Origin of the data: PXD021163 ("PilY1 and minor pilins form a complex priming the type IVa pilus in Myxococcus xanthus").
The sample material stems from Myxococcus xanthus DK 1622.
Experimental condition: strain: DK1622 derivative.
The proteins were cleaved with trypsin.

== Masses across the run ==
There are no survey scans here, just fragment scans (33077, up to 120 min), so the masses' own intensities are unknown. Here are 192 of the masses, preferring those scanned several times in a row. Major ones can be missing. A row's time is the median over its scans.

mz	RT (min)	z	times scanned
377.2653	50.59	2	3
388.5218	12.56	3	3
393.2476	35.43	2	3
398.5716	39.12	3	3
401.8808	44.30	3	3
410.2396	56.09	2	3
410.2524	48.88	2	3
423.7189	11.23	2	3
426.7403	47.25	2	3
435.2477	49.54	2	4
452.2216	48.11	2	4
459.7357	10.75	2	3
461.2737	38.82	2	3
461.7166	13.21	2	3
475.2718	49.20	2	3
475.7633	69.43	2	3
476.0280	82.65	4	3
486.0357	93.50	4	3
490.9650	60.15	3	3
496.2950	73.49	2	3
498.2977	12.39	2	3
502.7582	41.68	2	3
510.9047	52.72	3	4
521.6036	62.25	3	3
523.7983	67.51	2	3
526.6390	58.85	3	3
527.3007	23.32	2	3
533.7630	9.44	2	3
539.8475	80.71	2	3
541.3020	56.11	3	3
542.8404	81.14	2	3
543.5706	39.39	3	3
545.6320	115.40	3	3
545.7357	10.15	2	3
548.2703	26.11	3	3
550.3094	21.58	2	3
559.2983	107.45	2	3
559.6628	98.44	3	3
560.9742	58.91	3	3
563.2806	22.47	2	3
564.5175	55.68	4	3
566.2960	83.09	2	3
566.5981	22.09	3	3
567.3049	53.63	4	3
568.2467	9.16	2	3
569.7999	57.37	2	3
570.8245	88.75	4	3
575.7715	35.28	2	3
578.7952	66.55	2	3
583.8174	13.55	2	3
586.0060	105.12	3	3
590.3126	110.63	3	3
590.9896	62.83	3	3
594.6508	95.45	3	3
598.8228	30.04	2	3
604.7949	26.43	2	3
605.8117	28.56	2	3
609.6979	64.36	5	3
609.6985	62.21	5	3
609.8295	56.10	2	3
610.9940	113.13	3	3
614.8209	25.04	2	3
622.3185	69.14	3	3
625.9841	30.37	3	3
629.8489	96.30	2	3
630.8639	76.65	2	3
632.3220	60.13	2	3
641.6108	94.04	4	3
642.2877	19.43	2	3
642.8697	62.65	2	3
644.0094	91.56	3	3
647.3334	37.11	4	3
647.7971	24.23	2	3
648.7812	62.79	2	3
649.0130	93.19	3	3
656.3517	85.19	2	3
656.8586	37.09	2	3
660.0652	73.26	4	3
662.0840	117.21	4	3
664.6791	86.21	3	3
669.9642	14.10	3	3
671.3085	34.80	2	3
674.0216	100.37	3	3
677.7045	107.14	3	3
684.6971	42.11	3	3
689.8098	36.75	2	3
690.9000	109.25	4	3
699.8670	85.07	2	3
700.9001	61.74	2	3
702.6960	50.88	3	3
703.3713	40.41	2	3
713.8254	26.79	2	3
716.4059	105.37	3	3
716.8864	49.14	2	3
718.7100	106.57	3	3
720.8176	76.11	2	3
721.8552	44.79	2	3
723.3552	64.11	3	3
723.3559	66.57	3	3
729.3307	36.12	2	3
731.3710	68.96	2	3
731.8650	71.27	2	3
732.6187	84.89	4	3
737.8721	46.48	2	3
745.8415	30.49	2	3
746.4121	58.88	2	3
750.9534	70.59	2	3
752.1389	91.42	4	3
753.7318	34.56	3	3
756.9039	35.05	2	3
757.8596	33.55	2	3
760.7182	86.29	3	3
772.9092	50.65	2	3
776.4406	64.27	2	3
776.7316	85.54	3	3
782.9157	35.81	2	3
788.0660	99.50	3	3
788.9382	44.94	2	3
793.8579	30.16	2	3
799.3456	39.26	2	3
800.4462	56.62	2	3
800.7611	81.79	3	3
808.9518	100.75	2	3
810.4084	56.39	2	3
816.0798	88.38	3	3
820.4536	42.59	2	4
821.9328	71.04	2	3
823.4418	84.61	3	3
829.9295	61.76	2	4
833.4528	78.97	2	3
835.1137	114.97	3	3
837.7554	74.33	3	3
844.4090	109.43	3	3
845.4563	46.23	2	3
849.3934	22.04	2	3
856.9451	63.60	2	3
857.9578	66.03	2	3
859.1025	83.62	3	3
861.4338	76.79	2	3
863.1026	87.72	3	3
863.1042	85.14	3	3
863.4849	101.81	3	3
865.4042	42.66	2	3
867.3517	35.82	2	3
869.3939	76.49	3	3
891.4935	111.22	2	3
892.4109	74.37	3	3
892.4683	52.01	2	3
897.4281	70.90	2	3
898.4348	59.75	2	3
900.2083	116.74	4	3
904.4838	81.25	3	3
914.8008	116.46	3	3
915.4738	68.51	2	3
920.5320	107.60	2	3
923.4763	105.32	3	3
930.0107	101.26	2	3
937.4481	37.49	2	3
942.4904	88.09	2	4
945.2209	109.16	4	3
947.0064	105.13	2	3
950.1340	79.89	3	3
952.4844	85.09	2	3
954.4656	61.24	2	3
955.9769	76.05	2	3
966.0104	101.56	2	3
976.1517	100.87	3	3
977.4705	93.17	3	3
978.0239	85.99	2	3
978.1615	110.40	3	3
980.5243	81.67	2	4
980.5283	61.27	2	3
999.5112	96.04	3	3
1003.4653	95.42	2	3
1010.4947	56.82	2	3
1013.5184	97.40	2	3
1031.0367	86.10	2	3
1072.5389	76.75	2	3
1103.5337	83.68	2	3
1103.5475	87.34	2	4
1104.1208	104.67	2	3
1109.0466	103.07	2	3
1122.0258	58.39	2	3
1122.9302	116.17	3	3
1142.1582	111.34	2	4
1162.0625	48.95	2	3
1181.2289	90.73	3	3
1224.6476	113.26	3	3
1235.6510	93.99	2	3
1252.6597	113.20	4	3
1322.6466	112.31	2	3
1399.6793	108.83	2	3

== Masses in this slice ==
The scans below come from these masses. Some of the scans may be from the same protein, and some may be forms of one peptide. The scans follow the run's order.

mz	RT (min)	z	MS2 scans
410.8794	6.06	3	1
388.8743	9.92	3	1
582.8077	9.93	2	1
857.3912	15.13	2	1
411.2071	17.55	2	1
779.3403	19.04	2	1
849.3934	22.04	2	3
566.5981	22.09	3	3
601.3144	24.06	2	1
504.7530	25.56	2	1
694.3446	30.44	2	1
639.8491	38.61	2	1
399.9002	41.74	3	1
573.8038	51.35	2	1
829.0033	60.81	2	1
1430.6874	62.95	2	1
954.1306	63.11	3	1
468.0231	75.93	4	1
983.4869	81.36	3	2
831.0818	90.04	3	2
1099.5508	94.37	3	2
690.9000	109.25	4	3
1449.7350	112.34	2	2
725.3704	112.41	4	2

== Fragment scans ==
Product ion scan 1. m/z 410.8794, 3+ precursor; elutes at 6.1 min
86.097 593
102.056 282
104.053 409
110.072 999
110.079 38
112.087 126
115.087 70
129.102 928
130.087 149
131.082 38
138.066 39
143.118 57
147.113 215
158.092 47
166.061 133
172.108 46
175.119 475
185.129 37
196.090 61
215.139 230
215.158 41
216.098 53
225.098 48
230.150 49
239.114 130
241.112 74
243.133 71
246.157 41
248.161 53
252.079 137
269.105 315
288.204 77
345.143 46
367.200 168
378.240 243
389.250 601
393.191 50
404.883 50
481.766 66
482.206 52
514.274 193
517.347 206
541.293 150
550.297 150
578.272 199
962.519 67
Likeliest peptide: MHTNETKTLR
Conf.: 0.99
Matched peaks:
110.07  imm H
389.25  y3
86.10  imm L/I
175.12  y1
104.05  imm M
269.11  b2
102.06  imm E
215.14  internal-TL
517.35  y4
367.20  y9 3+
541.29  y9-H2O 2+
550.30  y9 2+
239.11  internal-HT
112.09  imm R-NH3
288.20  y2
241.11  a2
962.52  y8
481.77  y8 2+
216.10  internal-TN
404.88  precursor-H2O 3+
230.15  internal-TK
158.09  y1-NH3
345.14  internal-TNE

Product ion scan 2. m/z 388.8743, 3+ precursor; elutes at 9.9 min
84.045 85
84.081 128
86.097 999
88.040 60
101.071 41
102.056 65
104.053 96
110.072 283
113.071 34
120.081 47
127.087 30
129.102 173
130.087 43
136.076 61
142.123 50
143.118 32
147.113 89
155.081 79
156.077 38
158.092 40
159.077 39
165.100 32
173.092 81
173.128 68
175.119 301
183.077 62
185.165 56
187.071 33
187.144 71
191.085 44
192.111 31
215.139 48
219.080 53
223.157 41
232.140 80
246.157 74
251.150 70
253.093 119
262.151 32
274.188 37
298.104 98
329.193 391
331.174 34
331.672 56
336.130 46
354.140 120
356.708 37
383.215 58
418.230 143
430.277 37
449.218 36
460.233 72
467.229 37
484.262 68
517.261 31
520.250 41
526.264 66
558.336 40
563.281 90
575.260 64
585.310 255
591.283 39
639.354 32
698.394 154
Likeliest peptide: ITDHLTTHAR
Conf.: 0.99
Matched peaks:
86.10  imm L/I
175.12  y1
110.07  imm H
585.31  y5
698.39  y6
418.23  y7 2+
354.14  internal-TDH
253.09  internal-DH
246.16  y2
460.23  b8 2+
187.14  a2
251.15  internal-HL
484.26  y4
526.26  y9 2+
88.04  imm D
383.22  y3
215.14  b2
336.13  internal-TDH-H2O
223.16  internal-HL-CO
158.09  y1-NH3
467.23  b4
449.22  b4-H2O
192.11  y3 2+
517.26  y9-H2O 2+

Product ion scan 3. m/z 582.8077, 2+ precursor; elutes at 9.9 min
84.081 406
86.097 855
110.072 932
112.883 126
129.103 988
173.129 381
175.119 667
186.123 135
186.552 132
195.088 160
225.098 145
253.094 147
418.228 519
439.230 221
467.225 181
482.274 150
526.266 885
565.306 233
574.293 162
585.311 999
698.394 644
Same neutral mass as scan 2, at another charge and at about the same time. Recurring here: that scan's b4, y1, y5, y6, y7 2+ and y9 2+.
Likeliest peptide: ITDHLTTHAR
Conf.: 0.98
Matched peaks:
585.31  y5
110.07  imm H
526.27  y9 2+
86.10  imm L/I
175.12  y1
698.39  y6
418.23  y7 2+
439.23  a4
467.23  b4
574.29  precursor-NH3 2+
253.09  internal-DH
225.10  internal-DH-CO

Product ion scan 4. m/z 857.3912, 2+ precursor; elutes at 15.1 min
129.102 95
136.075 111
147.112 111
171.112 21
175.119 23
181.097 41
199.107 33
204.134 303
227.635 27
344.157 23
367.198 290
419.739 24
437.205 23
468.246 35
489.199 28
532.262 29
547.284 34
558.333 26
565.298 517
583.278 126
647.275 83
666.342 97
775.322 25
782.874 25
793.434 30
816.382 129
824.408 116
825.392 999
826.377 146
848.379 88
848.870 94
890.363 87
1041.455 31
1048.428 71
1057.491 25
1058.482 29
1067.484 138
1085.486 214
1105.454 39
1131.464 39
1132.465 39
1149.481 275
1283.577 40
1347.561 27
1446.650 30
Likeliest peptide: RM(+15.99)EVDQDSATPTYGK
Conf.: 0.99
Matched peaks:
825.39  precursor-CH4SO 2+
565.30  y5
204.13  y2
367.20  y3
1149.48  b10
1085.49  b10-CH4SO
1067.48  y10
583.28  b5-CH4SO
824.41  y8
136.08  imm Y
147.11  y1
666.34  y6
129.10  y1-H2O
848.87  precursor-NH3 2+
848.38  precursor-H2O 2+
890.36  b7
647.28  b5
1048.43  b9
181.10  internal-TP-H2O
1283.58  b12-CH4SO
1132.47  b10-NH3
1131.46  b10-H2O
468.25  y4
547.28  y5-H2O
199.11  internal-TP
1446.65  b13-CH4SO
532.26  b4
489.20  b8 2+
1347.56  b12
775.32  b14-H2O 2+
171.11  internal-TP-CO

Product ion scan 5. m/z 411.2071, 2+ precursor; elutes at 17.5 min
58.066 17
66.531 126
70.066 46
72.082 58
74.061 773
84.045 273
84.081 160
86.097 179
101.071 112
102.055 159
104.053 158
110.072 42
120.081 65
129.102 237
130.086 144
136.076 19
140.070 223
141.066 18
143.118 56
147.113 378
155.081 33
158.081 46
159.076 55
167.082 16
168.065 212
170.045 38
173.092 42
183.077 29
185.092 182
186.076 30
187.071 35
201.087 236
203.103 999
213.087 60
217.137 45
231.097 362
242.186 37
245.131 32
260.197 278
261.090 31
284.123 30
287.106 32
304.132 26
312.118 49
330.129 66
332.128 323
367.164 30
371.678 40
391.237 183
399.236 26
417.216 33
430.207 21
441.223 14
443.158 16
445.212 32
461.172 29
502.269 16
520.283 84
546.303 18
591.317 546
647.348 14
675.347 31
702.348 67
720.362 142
Likeliest peptide: TEAEMLK
Conf.: 0.99
Matched peaks:
203.10  a2
74.06  a1
591.32  y5
147.11  y1
231.10  b2
332.13  internal-AEM
260.20  y2
84.05  imm E-H2O
129.10  y1-H2O
201.09  internal-EA
391.24  y3
86.10  imm L/I
84.08  imm K-NH3
102.06  imm E
104.05  imm M
130.09  y1-NH3
720.36  y6
520.28  y4
702.35  y6-H2O
330.13  internal-EAE
213.09  b2-H2O
312.12  internal-EAE-H2O
217.14  internal-ML-CO
173.09  internal-EA-CO
242.19  y2-H2O
245.13  internal-ML
445.21  internal-AEML
261.09  internal-EM
284.12  b3-H2O
183.08  internal-EA-H2O
461.17  internal-EAEM
502.27  y4-H2O

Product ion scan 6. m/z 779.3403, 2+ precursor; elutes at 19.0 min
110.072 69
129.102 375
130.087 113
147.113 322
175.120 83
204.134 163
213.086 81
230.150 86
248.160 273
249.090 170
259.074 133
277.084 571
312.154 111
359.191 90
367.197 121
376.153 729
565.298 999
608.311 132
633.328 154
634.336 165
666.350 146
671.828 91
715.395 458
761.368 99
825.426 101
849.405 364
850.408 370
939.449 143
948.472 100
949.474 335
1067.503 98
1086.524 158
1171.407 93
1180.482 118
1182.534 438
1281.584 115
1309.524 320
Against scan 4, the neutral mass is about 156.10 Da lighter. Shared peaks include scan 4's y1, y2, y3, y5, y6 and y10. Shifted by that mass: scan 4's b4 to 376.15 (b3 here).
Likeliest peptide: M(+15.99)EVDQDSATPTYGK
Conf.: 0.99
Matched peaks:
565.30  y5
376.15  b3
277.08  b2
1182.53  y11
129.10  y1-H2O
147.11  y1
249.09  a2
204.13  y2
666.35  y6
939.45  y9
259.07  b2-H2O
367.20  y3
1281.58  y12
130.09  y1-NH3
312.15  b3-CH4SO
1067.50  y10
213.09  b2-CH4SO
Probable co-eluting peptide: LTGGAAHVTDVSNASR (2+, m/z 778.39): y1 175.12, b7 608.31, y6 633.33, y8 849.41, y9 948.47

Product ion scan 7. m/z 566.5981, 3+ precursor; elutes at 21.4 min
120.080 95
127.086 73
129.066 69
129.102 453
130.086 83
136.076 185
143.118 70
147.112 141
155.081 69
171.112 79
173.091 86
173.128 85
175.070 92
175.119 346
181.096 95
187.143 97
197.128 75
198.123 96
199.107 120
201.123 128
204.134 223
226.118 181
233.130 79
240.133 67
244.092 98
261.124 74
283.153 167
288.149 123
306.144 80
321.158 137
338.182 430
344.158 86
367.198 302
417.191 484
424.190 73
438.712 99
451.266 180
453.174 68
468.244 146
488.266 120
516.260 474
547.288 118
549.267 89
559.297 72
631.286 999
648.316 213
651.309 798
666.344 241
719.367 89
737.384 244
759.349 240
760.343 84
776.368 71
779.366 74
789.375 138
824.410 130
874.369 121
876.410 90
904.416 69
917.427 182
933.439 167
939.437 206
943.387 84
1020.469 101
Against scan 4, this peptide measures about 16.00 Da lighter. Recurring here: that scan's y1, y2, y3, y4, y6 and y8. Shifted by that mass: that scan's b4 to 516.26, b5 to 631.29, b7 to 874.37.
Likeliest peptide: RMEVDQDSATPTYGK
Conf.: 0.99
Matched peaks:
631.29  b5
417.19  b3
516.26  b4
129.10  y1-H2O
367.20  y3
737.38  y7
666.34  y6
759.35  b6
204.13  y2
939.44  y9
136.08  imm Y
283.15  y5 2+
468.24  y4
147.11  y1
824.41  y8
288.15  b2
874.37  b7
488.27  a4
199.11  internal-TP
547.29  y5-H2O
244.09  internal-DQ
181.10  internal-TP-H2O
719.37  y7-H2O
173.09  internal-AT
943.39  b8-H2O
130.09  y1-NH3
171.11  internal-TP-CO
155.08  internal-AT-H2O
Probable co-eluting peptide: LSGPQPEYSR (2+, m/z 567.28): y1 175.12, b2 201.12, y5 651.31, y6 779.37, y8 933.44, y9 1020.47

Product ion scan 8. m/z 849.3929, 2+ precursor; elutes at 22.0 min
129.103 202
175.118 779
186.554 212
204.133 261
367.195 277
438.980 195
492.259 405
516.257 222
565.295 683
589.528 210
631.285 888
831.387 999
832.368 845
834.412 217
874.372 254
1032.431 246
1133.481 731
Same neutral mass as scan 7, in a different charge state. Recurring here: that scan's b4, b5, b7, y2 and y3.
Likeliest peptide: RMEVDQDSATPTYGK
Conf.: 0.99
Matched peaks:
631.29  b5
1133.48  b10
565.30  y5
367.20  y3
204.13  y2
874.37  b7
1032.43  b9
516.26  b4
129.10  y1-H2O

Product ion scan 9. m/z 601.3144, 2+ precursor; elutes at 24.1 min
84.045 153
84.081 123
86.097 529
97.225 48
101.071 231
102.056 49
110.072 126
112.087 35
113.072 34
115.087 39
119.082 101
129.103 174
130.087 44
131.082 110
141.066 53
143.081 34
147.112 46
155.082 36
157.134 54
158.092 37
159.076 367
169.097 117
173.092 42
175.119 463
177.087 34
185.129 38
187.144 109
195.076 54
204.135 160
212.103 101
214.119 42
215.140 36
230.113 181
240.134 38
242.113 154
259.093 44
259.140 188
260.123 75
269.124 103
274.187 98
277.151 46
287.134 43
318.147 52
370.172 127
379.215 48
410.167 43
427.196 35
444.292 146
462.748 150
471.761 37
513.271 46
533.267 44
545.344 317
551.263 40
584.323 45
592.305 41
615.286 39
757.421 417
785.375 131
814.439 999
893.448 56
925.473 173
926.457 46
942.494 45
Likeliest peptide: TGTQGPDTGLVR
Conf.: 0.99
Matched peaks:
814.44  y8
86.10  imm L/I
175.12  y1
757.42  y7
159.08  b2
545.34  y5
101.07  imm Q
230.11  internal-TQ
925.47  y9-NH3
242.11  b3-H2O
84.05  imm Q-NH3
462.75  y9-H2O 2+
444.29  y4
370.17  b4-H2O
131.08  a2
269.12  internal-GTQ-H2O
212.10  internal-TQ-H2O
274.19  y2
260.12  b3
141.07  b2-H2O
379.22  y7 2+
513.27  y10-H2O 2+
942.49  y9
287.13  internal-GTQ
592.31  precursor-H2O 2+
471.76  y9 2+
158.09  y1-NH3
155.08  internal-GP
427.20  b5-H2O
112.09  imm R-NH3

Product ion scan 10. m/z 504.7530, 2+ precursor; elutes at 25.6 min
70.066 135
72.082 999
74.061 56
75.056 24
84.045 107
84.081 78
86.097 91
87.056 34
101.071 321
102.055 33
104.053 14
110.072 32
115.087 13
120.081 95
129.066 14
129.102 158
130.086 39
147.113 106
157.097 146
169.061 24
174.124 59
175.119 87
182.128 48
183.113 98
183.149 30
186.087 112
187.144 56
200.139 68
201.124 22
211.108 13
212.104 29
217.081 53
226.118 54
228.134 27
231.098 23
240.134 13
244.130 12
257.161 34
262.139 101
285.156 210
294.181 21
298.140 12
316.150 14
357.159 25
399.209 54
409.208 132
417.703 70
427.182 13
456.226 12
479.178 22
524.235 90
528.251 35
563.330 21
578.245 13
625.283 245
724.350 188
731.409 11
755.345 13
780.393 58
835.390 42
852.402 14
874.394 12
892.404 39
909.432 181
Likeliest peptide: VGQVTDFDK
Conf.: 0.99
Matched peaks:
72.08  imm V
101.07  imm Q
625.28  y5
285.16  b3
724.35  y6
909.43  y8
129.10  a2
157.10  b2
409.21  y3
186.09  internal-GQ
84.05  imm Q-NH3
147.11  y1
262.14  y2
183.11  internal-VT-H2O
120.08  imm F
524.24  y4
84.08  imm K-NH3
417.70  y7-H2O 2+
200.14  internal-QV-CO
74.06  imm T
217.08  internal-TD
835.39  y7-NH3
892.40  y8-NH3
130.09  y1-NH3
257.16  a3
228.13  internal-QV
479.18  internal-TDFD
201.12  internal-VT
852.40  y7
316.15  internal-VTD
298.14  internal-VTD-H2O
244.13  y2-H2O

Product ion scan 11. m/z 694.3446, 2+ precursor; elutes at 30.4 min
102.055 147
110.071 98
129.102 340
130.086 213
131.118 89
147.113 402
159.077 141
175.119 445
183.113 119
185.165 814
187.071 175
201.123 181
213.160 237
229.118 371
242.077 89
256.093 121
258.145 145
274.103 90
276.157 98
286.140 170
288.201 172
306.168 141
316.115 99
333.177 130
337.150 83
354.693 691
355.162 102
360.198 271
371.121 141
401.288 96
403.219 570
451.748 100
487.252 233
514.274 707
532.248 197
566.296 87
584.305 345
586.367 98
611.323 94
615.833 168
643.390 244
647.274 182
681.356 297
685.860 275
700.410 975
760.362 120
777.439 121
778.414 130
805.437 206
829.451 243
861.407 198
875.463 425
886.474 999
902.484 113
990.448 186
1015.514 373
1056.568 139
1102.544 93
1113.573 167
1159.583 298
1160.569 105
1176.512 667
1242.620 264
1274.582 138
Likeliest peptide: LDGSEGEGGGQILR
Conf.: 0.99
Matched peaks:
886.47  y9
700.41  y7
175.12  y1
1015.51  y10
229.12  b2
1159.58  y12
643.39  y6
829.45  y8
201.12  a2
288.20  y2
286.14  b3
102.06  imm E
258.15  a3
1274.58  y13
256.09  internal-GSE-H2O
355.16  b4-H2O
316.12  internal-EGE
586.37  y5
401.29  y3
1102.54  y11
274.10  internal-GSE
Probable co-eluting peptide: VIGEETLDGDGQR (2+, m/z 694.83): b2 213.16, y3 360.20, y5 532.25, y6 647.27, y7 760.36, y8 861.41, y9 990.45, y11 1176.51

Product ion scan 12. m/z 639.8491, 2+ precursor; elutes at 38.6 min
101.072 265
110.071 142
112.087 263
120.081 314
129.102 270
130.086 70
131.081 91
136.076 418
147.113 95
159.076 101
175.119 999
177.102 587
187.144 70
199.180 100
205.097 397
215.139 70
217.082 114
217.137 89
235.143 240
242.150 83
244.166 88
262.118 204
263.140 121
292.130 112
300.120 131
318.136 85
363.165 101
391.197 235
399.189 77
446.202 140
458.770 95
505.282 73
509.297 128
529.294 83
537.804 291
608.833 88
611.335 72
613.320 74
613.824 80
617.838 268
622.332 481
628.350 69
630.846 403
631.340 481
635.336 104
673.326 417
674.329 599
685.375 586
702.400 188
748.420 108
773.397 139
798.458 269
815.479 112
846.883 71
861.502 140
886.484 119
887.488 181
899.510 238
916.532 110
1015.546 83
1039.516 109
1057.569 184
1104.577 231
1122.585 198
Likeliest peptide: GFGTTLGNSLRR
Conf.: 0.99
Matched peaks:
175.12  y1
177.10  a2
685.38  y6-NH3
631.34  precursor-NH3 2+
630.85  precursor-H2O 2+
205.10  b2
120.08  imm F
537.80  y10 2+
798.46  y7-NH3
112.09  imm R-NH3
899.51  y8-NH3
1104.58  b11
262.12  b3
702.40  y6
1057.57  y10-NH3
446.20  b5-H2O
509.30  y9 2+
815.48  y7
916.53  y8
159.08  internal-GT
363.17  b4
458.77  y8 2+
131.08  internal-GT-CO
529.29  y10-NH3 2+
611.34  y11 2+
187.14  internal-TL-CO
215.14  internal-TL
628.35  y5-NH3

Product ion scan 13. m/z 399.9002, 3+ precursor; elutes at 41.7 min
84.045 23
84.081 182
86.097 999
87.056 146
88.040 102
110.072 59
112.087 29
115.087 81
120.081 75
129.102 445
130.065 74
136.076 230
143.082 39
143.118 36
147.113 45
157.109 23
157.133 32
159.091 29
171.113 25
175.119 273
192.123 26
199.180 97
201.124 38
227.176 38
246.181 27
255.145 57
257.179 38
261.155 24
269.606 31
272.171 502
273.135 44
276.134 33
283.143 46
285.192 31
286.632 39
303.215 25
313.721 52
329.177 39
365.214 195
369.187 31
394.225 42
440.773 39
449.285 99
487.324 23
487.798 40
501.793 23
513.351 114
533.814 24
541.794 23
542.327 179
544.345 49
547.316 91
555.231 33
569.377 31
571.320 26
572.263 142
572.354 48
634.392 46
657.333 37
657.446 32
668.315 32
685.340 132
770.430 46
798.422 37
Likeliest peptide: NWRDLIKPR
Conf.: 0.99
Matched peaks:
86.10  imm L/I
272.17  y2
175.12  y1
84.08  imm K-NH3
542.33  y8 2+
87.06  a1
572.26  b4
685.34  b5
513.35  y4
88.04  imm D
449.29  y7 2+
199.18  internal-LI-CO
255.15  y2-NH3
313.72  y5 2+
770.43  a6
273.14  a2
394.23  precursor-NH3 3+
286.63  b4 2+
440.77  y7-NH3 2+
227.18  internal-LI
257.18  y4 2+
798.42  b6
555.23  b4-NH3
668.32  b5-NH3
112.09  imm R-NH3
159.09  imm W
192.12  y3-NH3 2+
533.81  y8-NH3 2+
157.11  y1-H2O

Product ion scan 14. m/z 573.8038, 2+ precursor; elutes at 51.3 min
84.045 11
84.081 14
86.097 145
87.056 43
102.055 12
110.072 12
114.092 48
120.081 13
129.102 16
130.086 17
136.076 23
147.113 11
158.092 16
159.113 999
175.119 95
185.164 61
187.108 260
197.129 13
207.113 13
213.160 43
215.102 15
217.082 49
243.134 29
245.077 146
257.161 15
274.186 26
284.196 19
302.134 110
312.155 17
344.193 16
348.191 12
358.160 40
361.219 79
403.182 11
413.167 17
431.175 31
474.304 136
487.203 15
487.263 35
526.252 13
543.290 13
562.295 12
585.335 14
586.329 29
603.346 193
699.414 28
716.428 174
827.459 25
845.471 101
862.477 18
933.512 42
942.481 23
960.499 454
Likeliest peptide: SVDELELSVR
Conf.: 0.99
Matched peaks:
159.11  a2
960.50  y8
187.11  b2
603.35  y5
716.43  y6
245.08  internal-DE
86.10  imm L/I
474.30  y4
302.13  b3
845.47  y7
175.12  y1
361.22  y3
217.08  internal-DE-CO
358.16  internal-DEL
431.18  b4
243.13  internal-EL
274.19  y2
827.46  y7-H2O
942.48  y8-H2O
413.17  b4-H2O
344.19  y3-NH3
158.09  y1-NH3
215.10  internal-VD
257.16  y2-NH3
487.20  internal-DELE
585.34  y5-H2O
526.25  b5-H2O
102.06  imm E
403.18  a4
84.05  imm E-H2O

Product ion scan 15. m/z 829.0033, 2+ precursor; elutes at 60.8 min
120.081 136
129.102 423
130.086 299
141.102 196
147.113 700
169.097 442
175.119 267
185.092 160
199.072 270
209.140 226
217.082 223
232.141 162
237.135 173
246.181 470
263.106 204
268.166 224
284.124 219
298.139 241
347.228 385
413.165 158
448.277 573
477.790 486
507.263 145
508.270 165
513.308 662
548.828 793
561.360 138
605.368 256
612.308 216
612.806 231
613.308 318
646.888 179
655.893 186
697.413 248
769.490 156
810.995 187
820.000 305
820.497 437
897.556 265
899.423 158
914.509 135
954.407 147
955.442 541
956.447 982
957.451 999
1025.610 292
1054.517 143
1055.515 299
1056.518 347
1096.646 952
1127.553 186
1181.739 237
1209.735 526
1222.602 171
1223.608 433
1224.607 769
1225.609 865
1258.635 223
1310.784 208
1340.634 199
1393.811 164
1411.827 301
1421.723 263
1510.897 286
Likeliest peptide: RVLLSSLQGAAITTVK
Conf.: 0.99
Matched peaks:
1096.65  b11
548.83  b11 2+
147.11  y1
513.31  b10 2+
448.28  y4
1209.74  b12
477.79  b9 2+
246.18  y2
820.50  precursor-NH3 2+
129.10  y1-H2O
347.23  y3
820.00  precursor-H2O 2+
1411.83  b14
130.09  y1-NH3
1025.61  b10
1510.90  b15
897.56  b8
605.37  b12 2+
697.41  b14-H2O 2+
1181.74  a12
1310.78  b13
655.89  b13 2+
646.89  b13-H2O 2+
1393.81  b14-H2O
769.49  b7
561.36  y5

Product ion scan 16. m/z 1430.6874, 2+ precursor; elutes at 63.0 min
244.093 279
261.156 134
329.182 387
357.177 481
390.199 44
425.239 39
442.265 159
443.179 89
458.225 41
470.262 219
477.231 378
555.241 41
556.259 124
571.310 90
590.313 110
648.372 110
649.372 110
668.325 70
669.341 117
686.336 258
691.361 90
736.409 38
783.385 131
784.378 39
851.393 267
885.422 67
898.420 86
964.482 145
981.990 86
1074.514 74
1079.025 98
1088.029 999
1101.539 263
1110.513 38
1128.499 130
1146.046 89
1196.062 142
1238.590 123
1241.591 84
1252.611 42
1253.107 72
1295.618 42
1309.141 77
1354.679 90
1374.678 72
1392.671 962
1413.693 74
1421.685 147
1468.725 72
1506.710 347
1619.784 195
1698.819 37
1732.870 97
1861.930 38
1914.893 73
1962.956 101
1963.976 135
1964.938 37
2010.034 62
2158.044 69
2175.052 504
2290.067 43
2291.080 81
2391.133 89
Likeliest peptide: AGDIITDPDTEILNPGHHIC(+57.02)TISEGGK
Conf.: 0.99
Matched peaks:
1088.03  y20 2+
1392.67  y13
2175.05  y20
357.18  b4
329.18  a4
477.23  y5
1506.71  y14
244.09  b3
851.39  y8
1101.54  y10
686.34  b7
470.26  b5
1619.78  y15
442.27  a5
1421.69  precursor-H2O 2+
964.48  y9
1196.06  y22 2+
1963.98  y18 isotope
261.16  y3
783.39  b8
1128.50  b11
556.26  internal-PDTEI
1238.59  y11
669.34  internal-PDTEIL
590.31  y6
1962.96  y18
1079.03  y20-H2O 2+
1732.87  y16
1354.68  b13
571.31  b6
691.36  y7
443.18  internal-PDTE
2391.13  y22
981.99  y18 2+
898.42  b9
1241.59  b12
2291.08  y21 isotope
1309.14  y24 2+
1253.11  y23 2+ isotope
1468.73  b14
1374.68  y13-H2O
668.33  b7-H2O
2158.04  y20-NH3
390.20  y4
2290.07  y21
1252.61  y23 2+
1295.62  y12
1861.93  y17

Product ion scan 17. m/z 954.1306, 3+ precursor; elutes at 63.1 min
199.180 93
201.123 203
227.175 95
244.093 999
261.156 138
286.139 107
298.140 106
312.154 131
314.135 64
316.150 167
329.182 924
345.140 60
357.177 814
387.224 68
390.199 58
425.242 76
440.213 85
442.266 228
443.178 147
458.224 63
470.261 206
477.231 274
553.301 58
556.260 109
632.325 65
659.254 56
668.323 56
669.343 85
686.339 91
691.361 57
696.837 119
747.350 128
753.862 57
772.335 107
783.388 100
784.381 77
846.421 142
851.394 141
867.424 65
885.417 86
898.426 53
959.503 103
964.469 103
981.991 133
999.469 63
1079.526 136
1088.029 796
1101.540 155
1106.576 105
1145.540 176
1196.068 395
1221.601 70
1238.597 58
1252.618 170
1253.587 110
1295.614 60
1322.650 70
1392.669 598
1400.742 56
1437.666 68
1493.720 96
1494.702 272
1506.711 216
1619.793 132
Same neutral mass as scan 16, in a different charge state and at about the same time. Shared peaks include scan 16's y12, y13, y14, y15, y18 2+, y20 2+, y22 2+ and y23 2+.
Likeliest peptide: AGDIITDPDTEILNPGHHIC(+57.02)TISEGGK
Conf.: 0.99
Matched peaks:
244.09  b3
329.18  a4
357.18  b4
1088.03  y20 2+
1392.67  y13
1196.07  y22 2+
477.23  y5
442.27  a5
1506.71  y14
470.26  b5
201.12  internal-IS
1145.54  y21 2+
1252.62  y23 2+
1101.54  y10
443.18  internal-PDTE
851.39  y8
261.16  y3
1079.53  y20-NH3 2+
981.99  y18 2+
1619.79  y15
696.84  y13 2+
556.26  internal-PDTEI
286.14  internal-GDI
964.47  y9
783.39  b8
227.18  internal-II
199.18  internal-II-CO
686.34  b7
669.34  internal-PDTEIL
314.14  internal-TDP
999.47  b10
1295.61  y12
390.20  y4
1238.60  y11
553.30  b6-H2O
753.86  y14 2+
691.36  y7
668.32  b7-H2O
898.43  b9

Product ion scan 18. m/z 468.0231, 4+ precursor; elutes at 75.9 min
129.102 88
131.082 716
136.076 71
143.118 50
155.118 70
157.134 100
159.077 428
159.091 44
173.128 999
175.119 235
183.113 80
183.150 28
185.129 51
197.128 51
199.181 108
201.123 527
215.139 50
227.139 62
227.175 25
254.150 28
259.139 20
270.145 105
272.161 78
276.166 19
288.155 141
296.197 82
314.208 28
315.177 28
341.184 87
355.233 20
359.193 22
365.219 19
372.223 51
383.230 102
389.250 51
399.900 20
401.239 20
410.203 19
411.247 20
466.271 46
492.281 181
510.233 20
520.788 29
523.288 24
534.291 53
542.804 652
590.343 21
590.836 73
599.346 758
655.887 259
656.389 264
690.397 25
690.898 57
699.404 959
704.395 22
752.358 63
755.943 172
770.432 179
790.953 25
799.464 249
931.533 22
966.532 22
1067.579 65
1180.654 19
Likeliest peptide: SALSLSLITGRPFHITR
Conf.: 0.99
Matched peaks:
173.13  internal-LS-CO
699.40  y12 2+
599.35  y10 2+
131.08  a2
542.80  y9 2+
201.12  internal-LS
159.08  b2
656.39  y11 2+ isotope
655.89  y11 2+
799.46  y14 2+
175.12  y1
492.28  y8 2+
770.43  y6
755.94  y13 2+
288.16  internal-SLS
199.18  internal-LI-CO
270.15  internal-SLS-H2O
157.13  internal-AL-CO
341.18  b4-H2O
296.20  internal-LSL-H2O
183.11  internal-LS-H2O
272.16  b3
590.84  y10-NH3 2+
1067.58  y9-NH3
690.90  y12-NH3 2+
534.29  y9-NH3 2+
185.13  internal-AL
197.13  internal-IT-H2O
372.22  y3-NH3
389.25  y3
215.14  internal-IT
254.15  b3-H2O
314.21  internal-LSL
315.18  internal-TGR
227.18  internal-LI
790.95  y14-NH3 2+
690.40  y12-H2O 2+
359.19  b4
966.53  y8-NH3
590.34  b12-NH3 2+
399.90  y10 3+
259.14  y2-NH3
401.24  internal-LSLS
1180.65  y10-NH3
276.17  y2

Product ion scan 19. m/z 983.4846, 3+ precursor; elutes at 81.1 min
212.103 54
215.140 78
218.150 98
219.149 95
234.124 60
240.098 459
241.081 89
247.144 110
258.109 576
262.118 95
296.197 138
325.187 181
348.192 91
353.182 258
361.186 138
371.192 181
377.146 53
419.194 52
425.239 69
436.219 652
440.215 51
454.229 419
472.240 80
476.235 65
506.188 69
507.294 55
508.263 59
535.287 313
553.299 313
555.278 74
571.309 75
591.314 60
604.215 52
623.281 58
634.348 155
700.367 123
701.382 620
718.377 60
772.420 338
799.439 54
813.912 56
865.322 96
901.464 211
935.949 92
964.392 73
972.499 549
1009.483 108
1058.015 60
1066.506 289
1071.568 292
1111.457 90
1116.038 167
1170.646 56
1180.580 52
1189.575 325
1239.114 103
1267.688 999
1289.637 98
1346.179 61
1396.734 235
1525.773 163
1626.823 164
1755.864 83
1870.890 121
Likeliest peptide: EQLTVFVNFDETEEPVVAEAPKEEAK
Conf.: 0.99
Matched peaks:
1267.69  y12
701.38  y6
258.11  b2
972.50  y9
240.10  b2-H2O
454.23  b4-H2O
772.42  y7
1189.58  y21 2+
553.30  b5-H2O
1071.57  y10
1066.51  y19 2+
353.18  b3-H2O
1396.73  y13
901.46  y8
371.19  b3
1116.04  y20 2+
1626.82  y15
1525.77  y14
634.35  y12 2+
296.20  internal-PVV
361.19  internal-FVN
700.37  b6-H2O
1870.89  y17
247.14  internal-VF
1009.48  y18 2+
1239.11  y22 2+
218.15  y2
1289.64  y23 2+
262.12  internal-NF
219.15  internal-VF-CO
935.95  y17 2+
348.19  internal-TVF
241.08  b2-NH3
1755.86  y16
472.24  b4
215.14  internal-LT
571.31  b5
555.28  internal-PKEEA
425.24  internal-EPVV
506.19  internal-NFDE
476.24  y4
1346.18  y24 2+
234.12  internal-NF-CO
718.38  b6
813.91  y15 2+
1170.65  y11
799.44  b7-H2O
377.15  internal-NFD

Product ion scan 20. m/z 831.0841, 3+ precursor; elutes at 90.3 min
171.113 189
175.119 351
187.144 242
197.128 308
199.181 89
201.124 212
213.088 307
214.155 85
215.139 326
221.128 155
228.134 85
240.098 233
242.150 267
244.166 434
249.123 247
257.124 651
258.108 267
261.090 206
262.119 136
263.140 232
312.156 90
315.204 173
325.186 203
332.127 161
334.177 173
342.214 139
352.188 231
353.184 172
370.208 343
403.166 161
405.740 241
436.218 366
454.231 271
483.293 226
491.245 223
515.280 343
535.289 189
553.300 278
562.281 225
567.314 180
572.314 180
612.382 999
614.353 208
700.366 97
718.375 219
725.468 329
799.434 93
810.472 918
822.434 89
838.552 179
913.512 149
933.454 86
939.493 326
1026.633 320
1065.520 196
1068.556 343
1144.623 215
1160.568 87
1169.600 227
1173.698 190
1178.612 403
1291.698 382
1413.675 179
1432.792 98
Relative to scan 19, this peptide measures about 457.20 Da lighter. Recurring here: scan 19's b2 and b6. Moved by the same mass, divided by the ion's charge: that scan's y10 to 614.35 (y6 here), y12 to 810.47 (y8 here), y12 2+ to 405.74 (y8 2+ here), y14 to 1068.56 (y10 here), y15 to 1169.60 (y11 here).
Likeliest peptide: EQLTVFVNFDETEEPVVAEAPK
Conf.: 0.90
Matched peaks:
810.47  y8
244.17  y2
515.28  y5
1068.56  y10
553.30  b5-H2O
454.23  b4-H2O
258.11  b2
405.74  y8 2+
240.10  b2-H2O
1169.60  y11
718.38  b6
614.35  y6
567.31  internal-PVVAEA
1413.68  y13
315.20  y3
353.18  b3-H2O
700.37  b6-H2O
799.43  b7-H2O

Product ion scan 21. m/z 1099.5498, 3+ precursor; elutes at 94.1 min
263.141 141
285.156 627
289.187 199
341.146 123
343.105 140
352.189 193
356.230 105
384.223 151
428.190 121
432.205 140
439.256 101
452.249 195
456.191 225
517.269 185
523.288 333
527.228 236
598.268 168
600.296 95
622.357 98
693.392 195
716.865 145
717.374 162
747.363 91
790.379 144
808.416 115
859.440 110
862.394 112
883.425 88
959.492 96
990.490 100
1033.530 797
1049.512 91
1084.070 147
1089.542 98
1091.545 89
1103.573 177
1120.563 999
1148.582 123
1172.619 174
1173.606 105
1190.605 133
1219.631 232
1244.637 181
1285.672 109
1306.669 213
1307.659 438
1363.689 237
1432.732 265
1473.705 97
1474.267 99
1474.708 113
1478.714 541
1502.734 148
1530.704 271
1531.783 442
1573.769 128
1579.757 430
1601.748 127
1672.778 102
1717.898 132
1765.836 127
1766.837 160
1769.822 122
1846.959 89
Likeliest peptide: VGQVTDFDKLSLEVWTDGSVSPQDAVAYAAK
Conf.: 0.99
Matched peaks:
1120.56  y11
1033.53  y10
285.16  b3
1478.71  y15
1531.78  b14
1579.76  y16
523.29  y5
1432.73  b13
1363.69  y14
1219.63  y12
1306.67  y13
289.19  y3
452.25  y4
693.39  y7
517.27  y10 2+
1103.57  b10
1766.84  y17 isotope
384.22  b4
716.87  b13 2+
790.38  y16 2+
1190.61  b11
1717.90  b15
1765.84  y17
341.15  internal-PQD
808.42  y8
862.39  b8
859.44  b15 2+
1285.67  b12-H2O
356.23  a4
990.49  b9
622.36  y6
600.30  b6
747.36  b7
883.43  y17 2+

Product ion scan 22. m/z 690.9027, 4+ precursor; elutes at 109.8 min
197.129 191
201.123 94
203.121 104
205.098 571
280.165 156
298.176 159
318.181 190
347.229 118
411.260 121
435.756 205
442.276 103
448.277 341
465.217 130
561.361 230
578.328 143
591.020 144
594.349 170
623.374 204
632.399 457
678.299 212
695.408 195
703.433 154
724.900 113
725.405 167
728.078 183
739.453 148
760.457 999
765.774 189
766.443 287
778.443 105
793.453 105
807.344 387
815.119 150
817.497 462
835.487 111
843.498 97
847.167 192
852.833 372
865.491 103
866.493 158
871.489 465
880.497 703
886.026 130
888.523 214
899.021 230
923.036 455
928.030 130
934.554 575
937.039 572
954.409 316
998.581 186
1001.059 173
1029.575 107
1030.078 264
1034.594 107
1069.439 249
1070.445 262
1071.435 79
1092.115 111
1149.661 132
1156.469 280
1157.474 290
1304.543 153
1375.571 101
Compared with scan 15, the neutral mass is about 1103.59 Da heavier. The peaks in common include scan 15's y3, y4 and y5. Moved by the same mass, divided by the ion's charge: scan 15's b9 2+ to 1029.58 (b20 2+ here).
Likeliest peptide: GFGTTLGNSLRRVLLSSLQGAAITTVK
Conf.: 0.90
Matched peaks:
760.46  y8
880.50  b17 2+
937.04  b18 2+
205.10  b2
871.49  y9-NH3
632.40  y6
852.83  y25 3+
448.28  y4
561.36  y5
888.52  y9
435.76  y9-H2O 2+
1001.06  b19 2+
703.43  y7
928.03  b18-H2O 2+
347.23  y3
1029.58  b20 2+
201.12  internal-SL

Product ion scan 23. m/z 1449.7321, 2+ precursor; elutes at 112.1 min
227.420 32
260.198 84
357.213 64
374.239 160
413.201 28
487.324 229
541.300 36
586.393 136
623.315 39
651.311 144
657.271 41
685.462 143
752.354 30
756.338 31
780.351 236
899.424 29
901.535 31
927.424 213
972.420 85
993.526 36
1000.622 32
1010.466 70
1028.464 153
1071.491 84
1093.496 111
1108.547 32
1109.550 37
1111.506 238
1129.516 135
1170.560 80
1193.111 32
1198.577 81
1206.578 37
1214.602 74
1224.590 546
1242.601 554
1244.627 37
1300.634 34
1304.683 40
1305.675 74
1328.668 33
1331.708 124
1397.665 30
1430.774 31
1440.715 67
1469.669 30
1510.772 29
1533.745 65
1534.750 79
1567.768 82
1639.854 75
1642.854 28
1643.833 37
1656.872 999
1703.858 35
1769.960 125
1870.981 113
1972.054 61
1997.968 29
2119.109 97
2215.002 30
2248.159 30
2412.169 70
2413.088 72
Likeliest peptide: IEGVDHEFTTIPEVSEDVTDVVLNLK
Conf.: 0.99
Matched peaks:
1656.87  y15
1242.60  b11
1224.59  b11-H2O
1111.51  b10-H2O
780.35  b7
487.32  y4
927.42  b8
374.24  y3
1028.46  b9
651.31  b6
685.46  y6
586.39  y5
1129.52  b10
1769.96  y16
1331.71  y12
1870.98  y17
2119.11  y19
260.20  y2
1567.77  b14
1639.85  y15-NH3
1214.60  a11
2412.17  b22
1010.47  b9-H2O
1440.72  precursor-H2O 2+
357.21  y3-NH3
1972.05  y18
657.27  internal-PEVSED
623.32  a6
1206.58  b22 2+
1328.67  y24 2+
1193.11  y21 2+
901.54  y8
1430.77  y13
752.35  a7
2248.16  y20
899.42  a8
413.20  internal-PEVS

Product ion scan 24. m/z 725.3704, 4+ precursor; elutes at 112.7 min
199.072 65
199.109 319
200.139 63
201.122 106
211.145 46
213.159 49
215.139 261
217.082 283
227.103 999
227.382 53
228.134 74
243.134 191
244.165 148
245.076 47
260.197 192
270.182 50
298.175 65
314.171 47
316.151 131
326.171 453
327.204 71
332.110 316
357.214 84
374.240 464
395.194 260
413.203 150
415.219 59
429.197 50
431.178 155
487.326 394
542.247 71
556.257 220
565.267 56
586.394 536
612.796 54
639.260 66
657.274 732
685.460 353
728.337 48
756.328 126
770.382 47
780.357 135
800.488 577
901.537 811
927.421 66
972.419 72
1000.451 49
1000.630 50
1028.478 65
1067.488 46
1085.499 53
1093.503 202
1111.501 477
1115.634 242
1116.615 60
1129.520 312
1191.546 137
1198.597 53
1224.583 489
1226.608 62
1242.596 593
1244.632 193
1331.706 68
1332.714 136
The same neutral mass as scan 23, in a different charge state. Shared peaks include that scan's b11, y2, y3, y4, y5, y6, y8 and y12.
Likeliest peptide: IEGVDHEFTTIPEVSEDVTDVVLNLK
Conf.: 0.99
Matched peaks:
227.10  internal-PE
901.54  y8
657.27  internal-PEVSED
1242.60  b11
800.49  y7
586.39  y5
1224.58  b11-H2O
1111.50  b10-H2O
374.24  y3
326.17  internal-PEV
487.33  y4
685.46  y6
199.11  internal-PE-CO
332.11  internal-SED
1129.52  b10
217.08  internal-SE
215.14  a2
1115.63  y10
556.26  b10-H2O 2+
260.20  y2
243.13  b2
431.18  internal-VSED
413.20  internal-PEVS
244.17  y4 2+
780.36  b7
316.15  internal-EVS
201.12  internal-VT
357.21  y3-NH3
228.13  internal-LN
542.25  internal-PEVSE
327.20  internal-VLN
1331.71  y12
927.42  b8
199.07  internal-SE-H2O
1028.48  b9
200.14  internal-LN-CO
415.22  internal-VTDV
565.27  b10 2+
612.80  b11-H2O 2+
213.16  internal-VL
314.17  internal-DVV
245.08  internal-ED
211.15  internal-IP

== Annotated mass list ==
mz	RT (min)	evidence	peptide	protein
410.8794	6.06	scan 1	MHTNETKTLR	rpoA
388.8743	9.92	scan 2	ITDHLTTHAR	rtcA
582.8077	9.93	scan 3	ITDHLTTHAR	rtcA
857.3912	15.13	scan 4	RM(+15.99)EVDQDSATPTYGK	rpoA
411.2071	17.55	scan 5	TEAEMLK	rpoA
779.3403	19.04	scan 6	M(+15.99)EVDQDSATPTYGK	rpoA
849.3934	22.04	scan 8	RMEVDQDSATPTYGK	rpoA
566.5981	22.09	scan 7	RMEVDQDSATPTYGK	rpoA
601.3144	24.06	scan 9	TGTQGPDTGLVR	rtcA
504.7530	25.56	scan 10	VGQVTDFDK	rpoA
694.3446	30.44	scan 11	LDGSEGEGGGQILR	rtcA
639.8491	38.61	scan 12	GFGTTLGNSLRR	rpoA
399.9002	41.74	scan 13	NWRDLIKPR	rpoA
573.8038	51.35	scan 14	SVDELELSVR	rpoA
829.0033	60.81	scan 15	RVLLSSLQGAAITTVK	rpoA
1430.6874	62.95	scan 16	AGDIITDPDTEILNPGHHIC(+57.02)TISEGGK	rpoA
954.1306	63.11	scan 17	AGDIITDPDTEILNPGHHIC(+57.02)TISEGGK	rpoA
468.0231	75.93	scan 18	SALSLSLITGRPFHITR	rtcA
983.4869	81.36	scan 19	EQLTVFVNFDETEEPVVAEAPKEEAK	rpoA
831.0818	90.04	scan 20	EQLTVFVNFDETEEPVVAEAPK	rpoA
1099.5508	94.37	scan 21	VGQVTDFDKLSLEVWTDGSVSPQDAVAYAAK	rpoA
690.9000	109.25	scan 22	GFGTTLGNSLRRVLLSSLQGAAITTVK	rpoA
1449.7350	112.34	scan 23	IEGVDHEFTTIPEVSEDVTDVVLNLK	rpoA
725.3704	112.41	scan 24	IEGVDHEFTTIPEVSEDVTDVVLNLK	rpoA

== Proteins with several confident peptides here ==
- Scans 1, 4, 5, 6, 7, 8, 10, 12, 13, 14, 15, 16, 17, 19, 20, 21, 22, 23 and 24: 15 peptides of DNA-directed RNA polymerase subunit alpha (rpoA, Q1D748). These scans cover residues 9-32, 41-93, 99-108, 119-145, 195-225, 229-254, 262-271 and 291-297 of its 340 residues.
- Scans 2, 3, 9, 11 and 18: 4 peptides of RNA 3'-terminal phosphate cyclase (rtcA, Q1D5T2). These scans cover residues 2-44 and 328-337 of its 360 residues.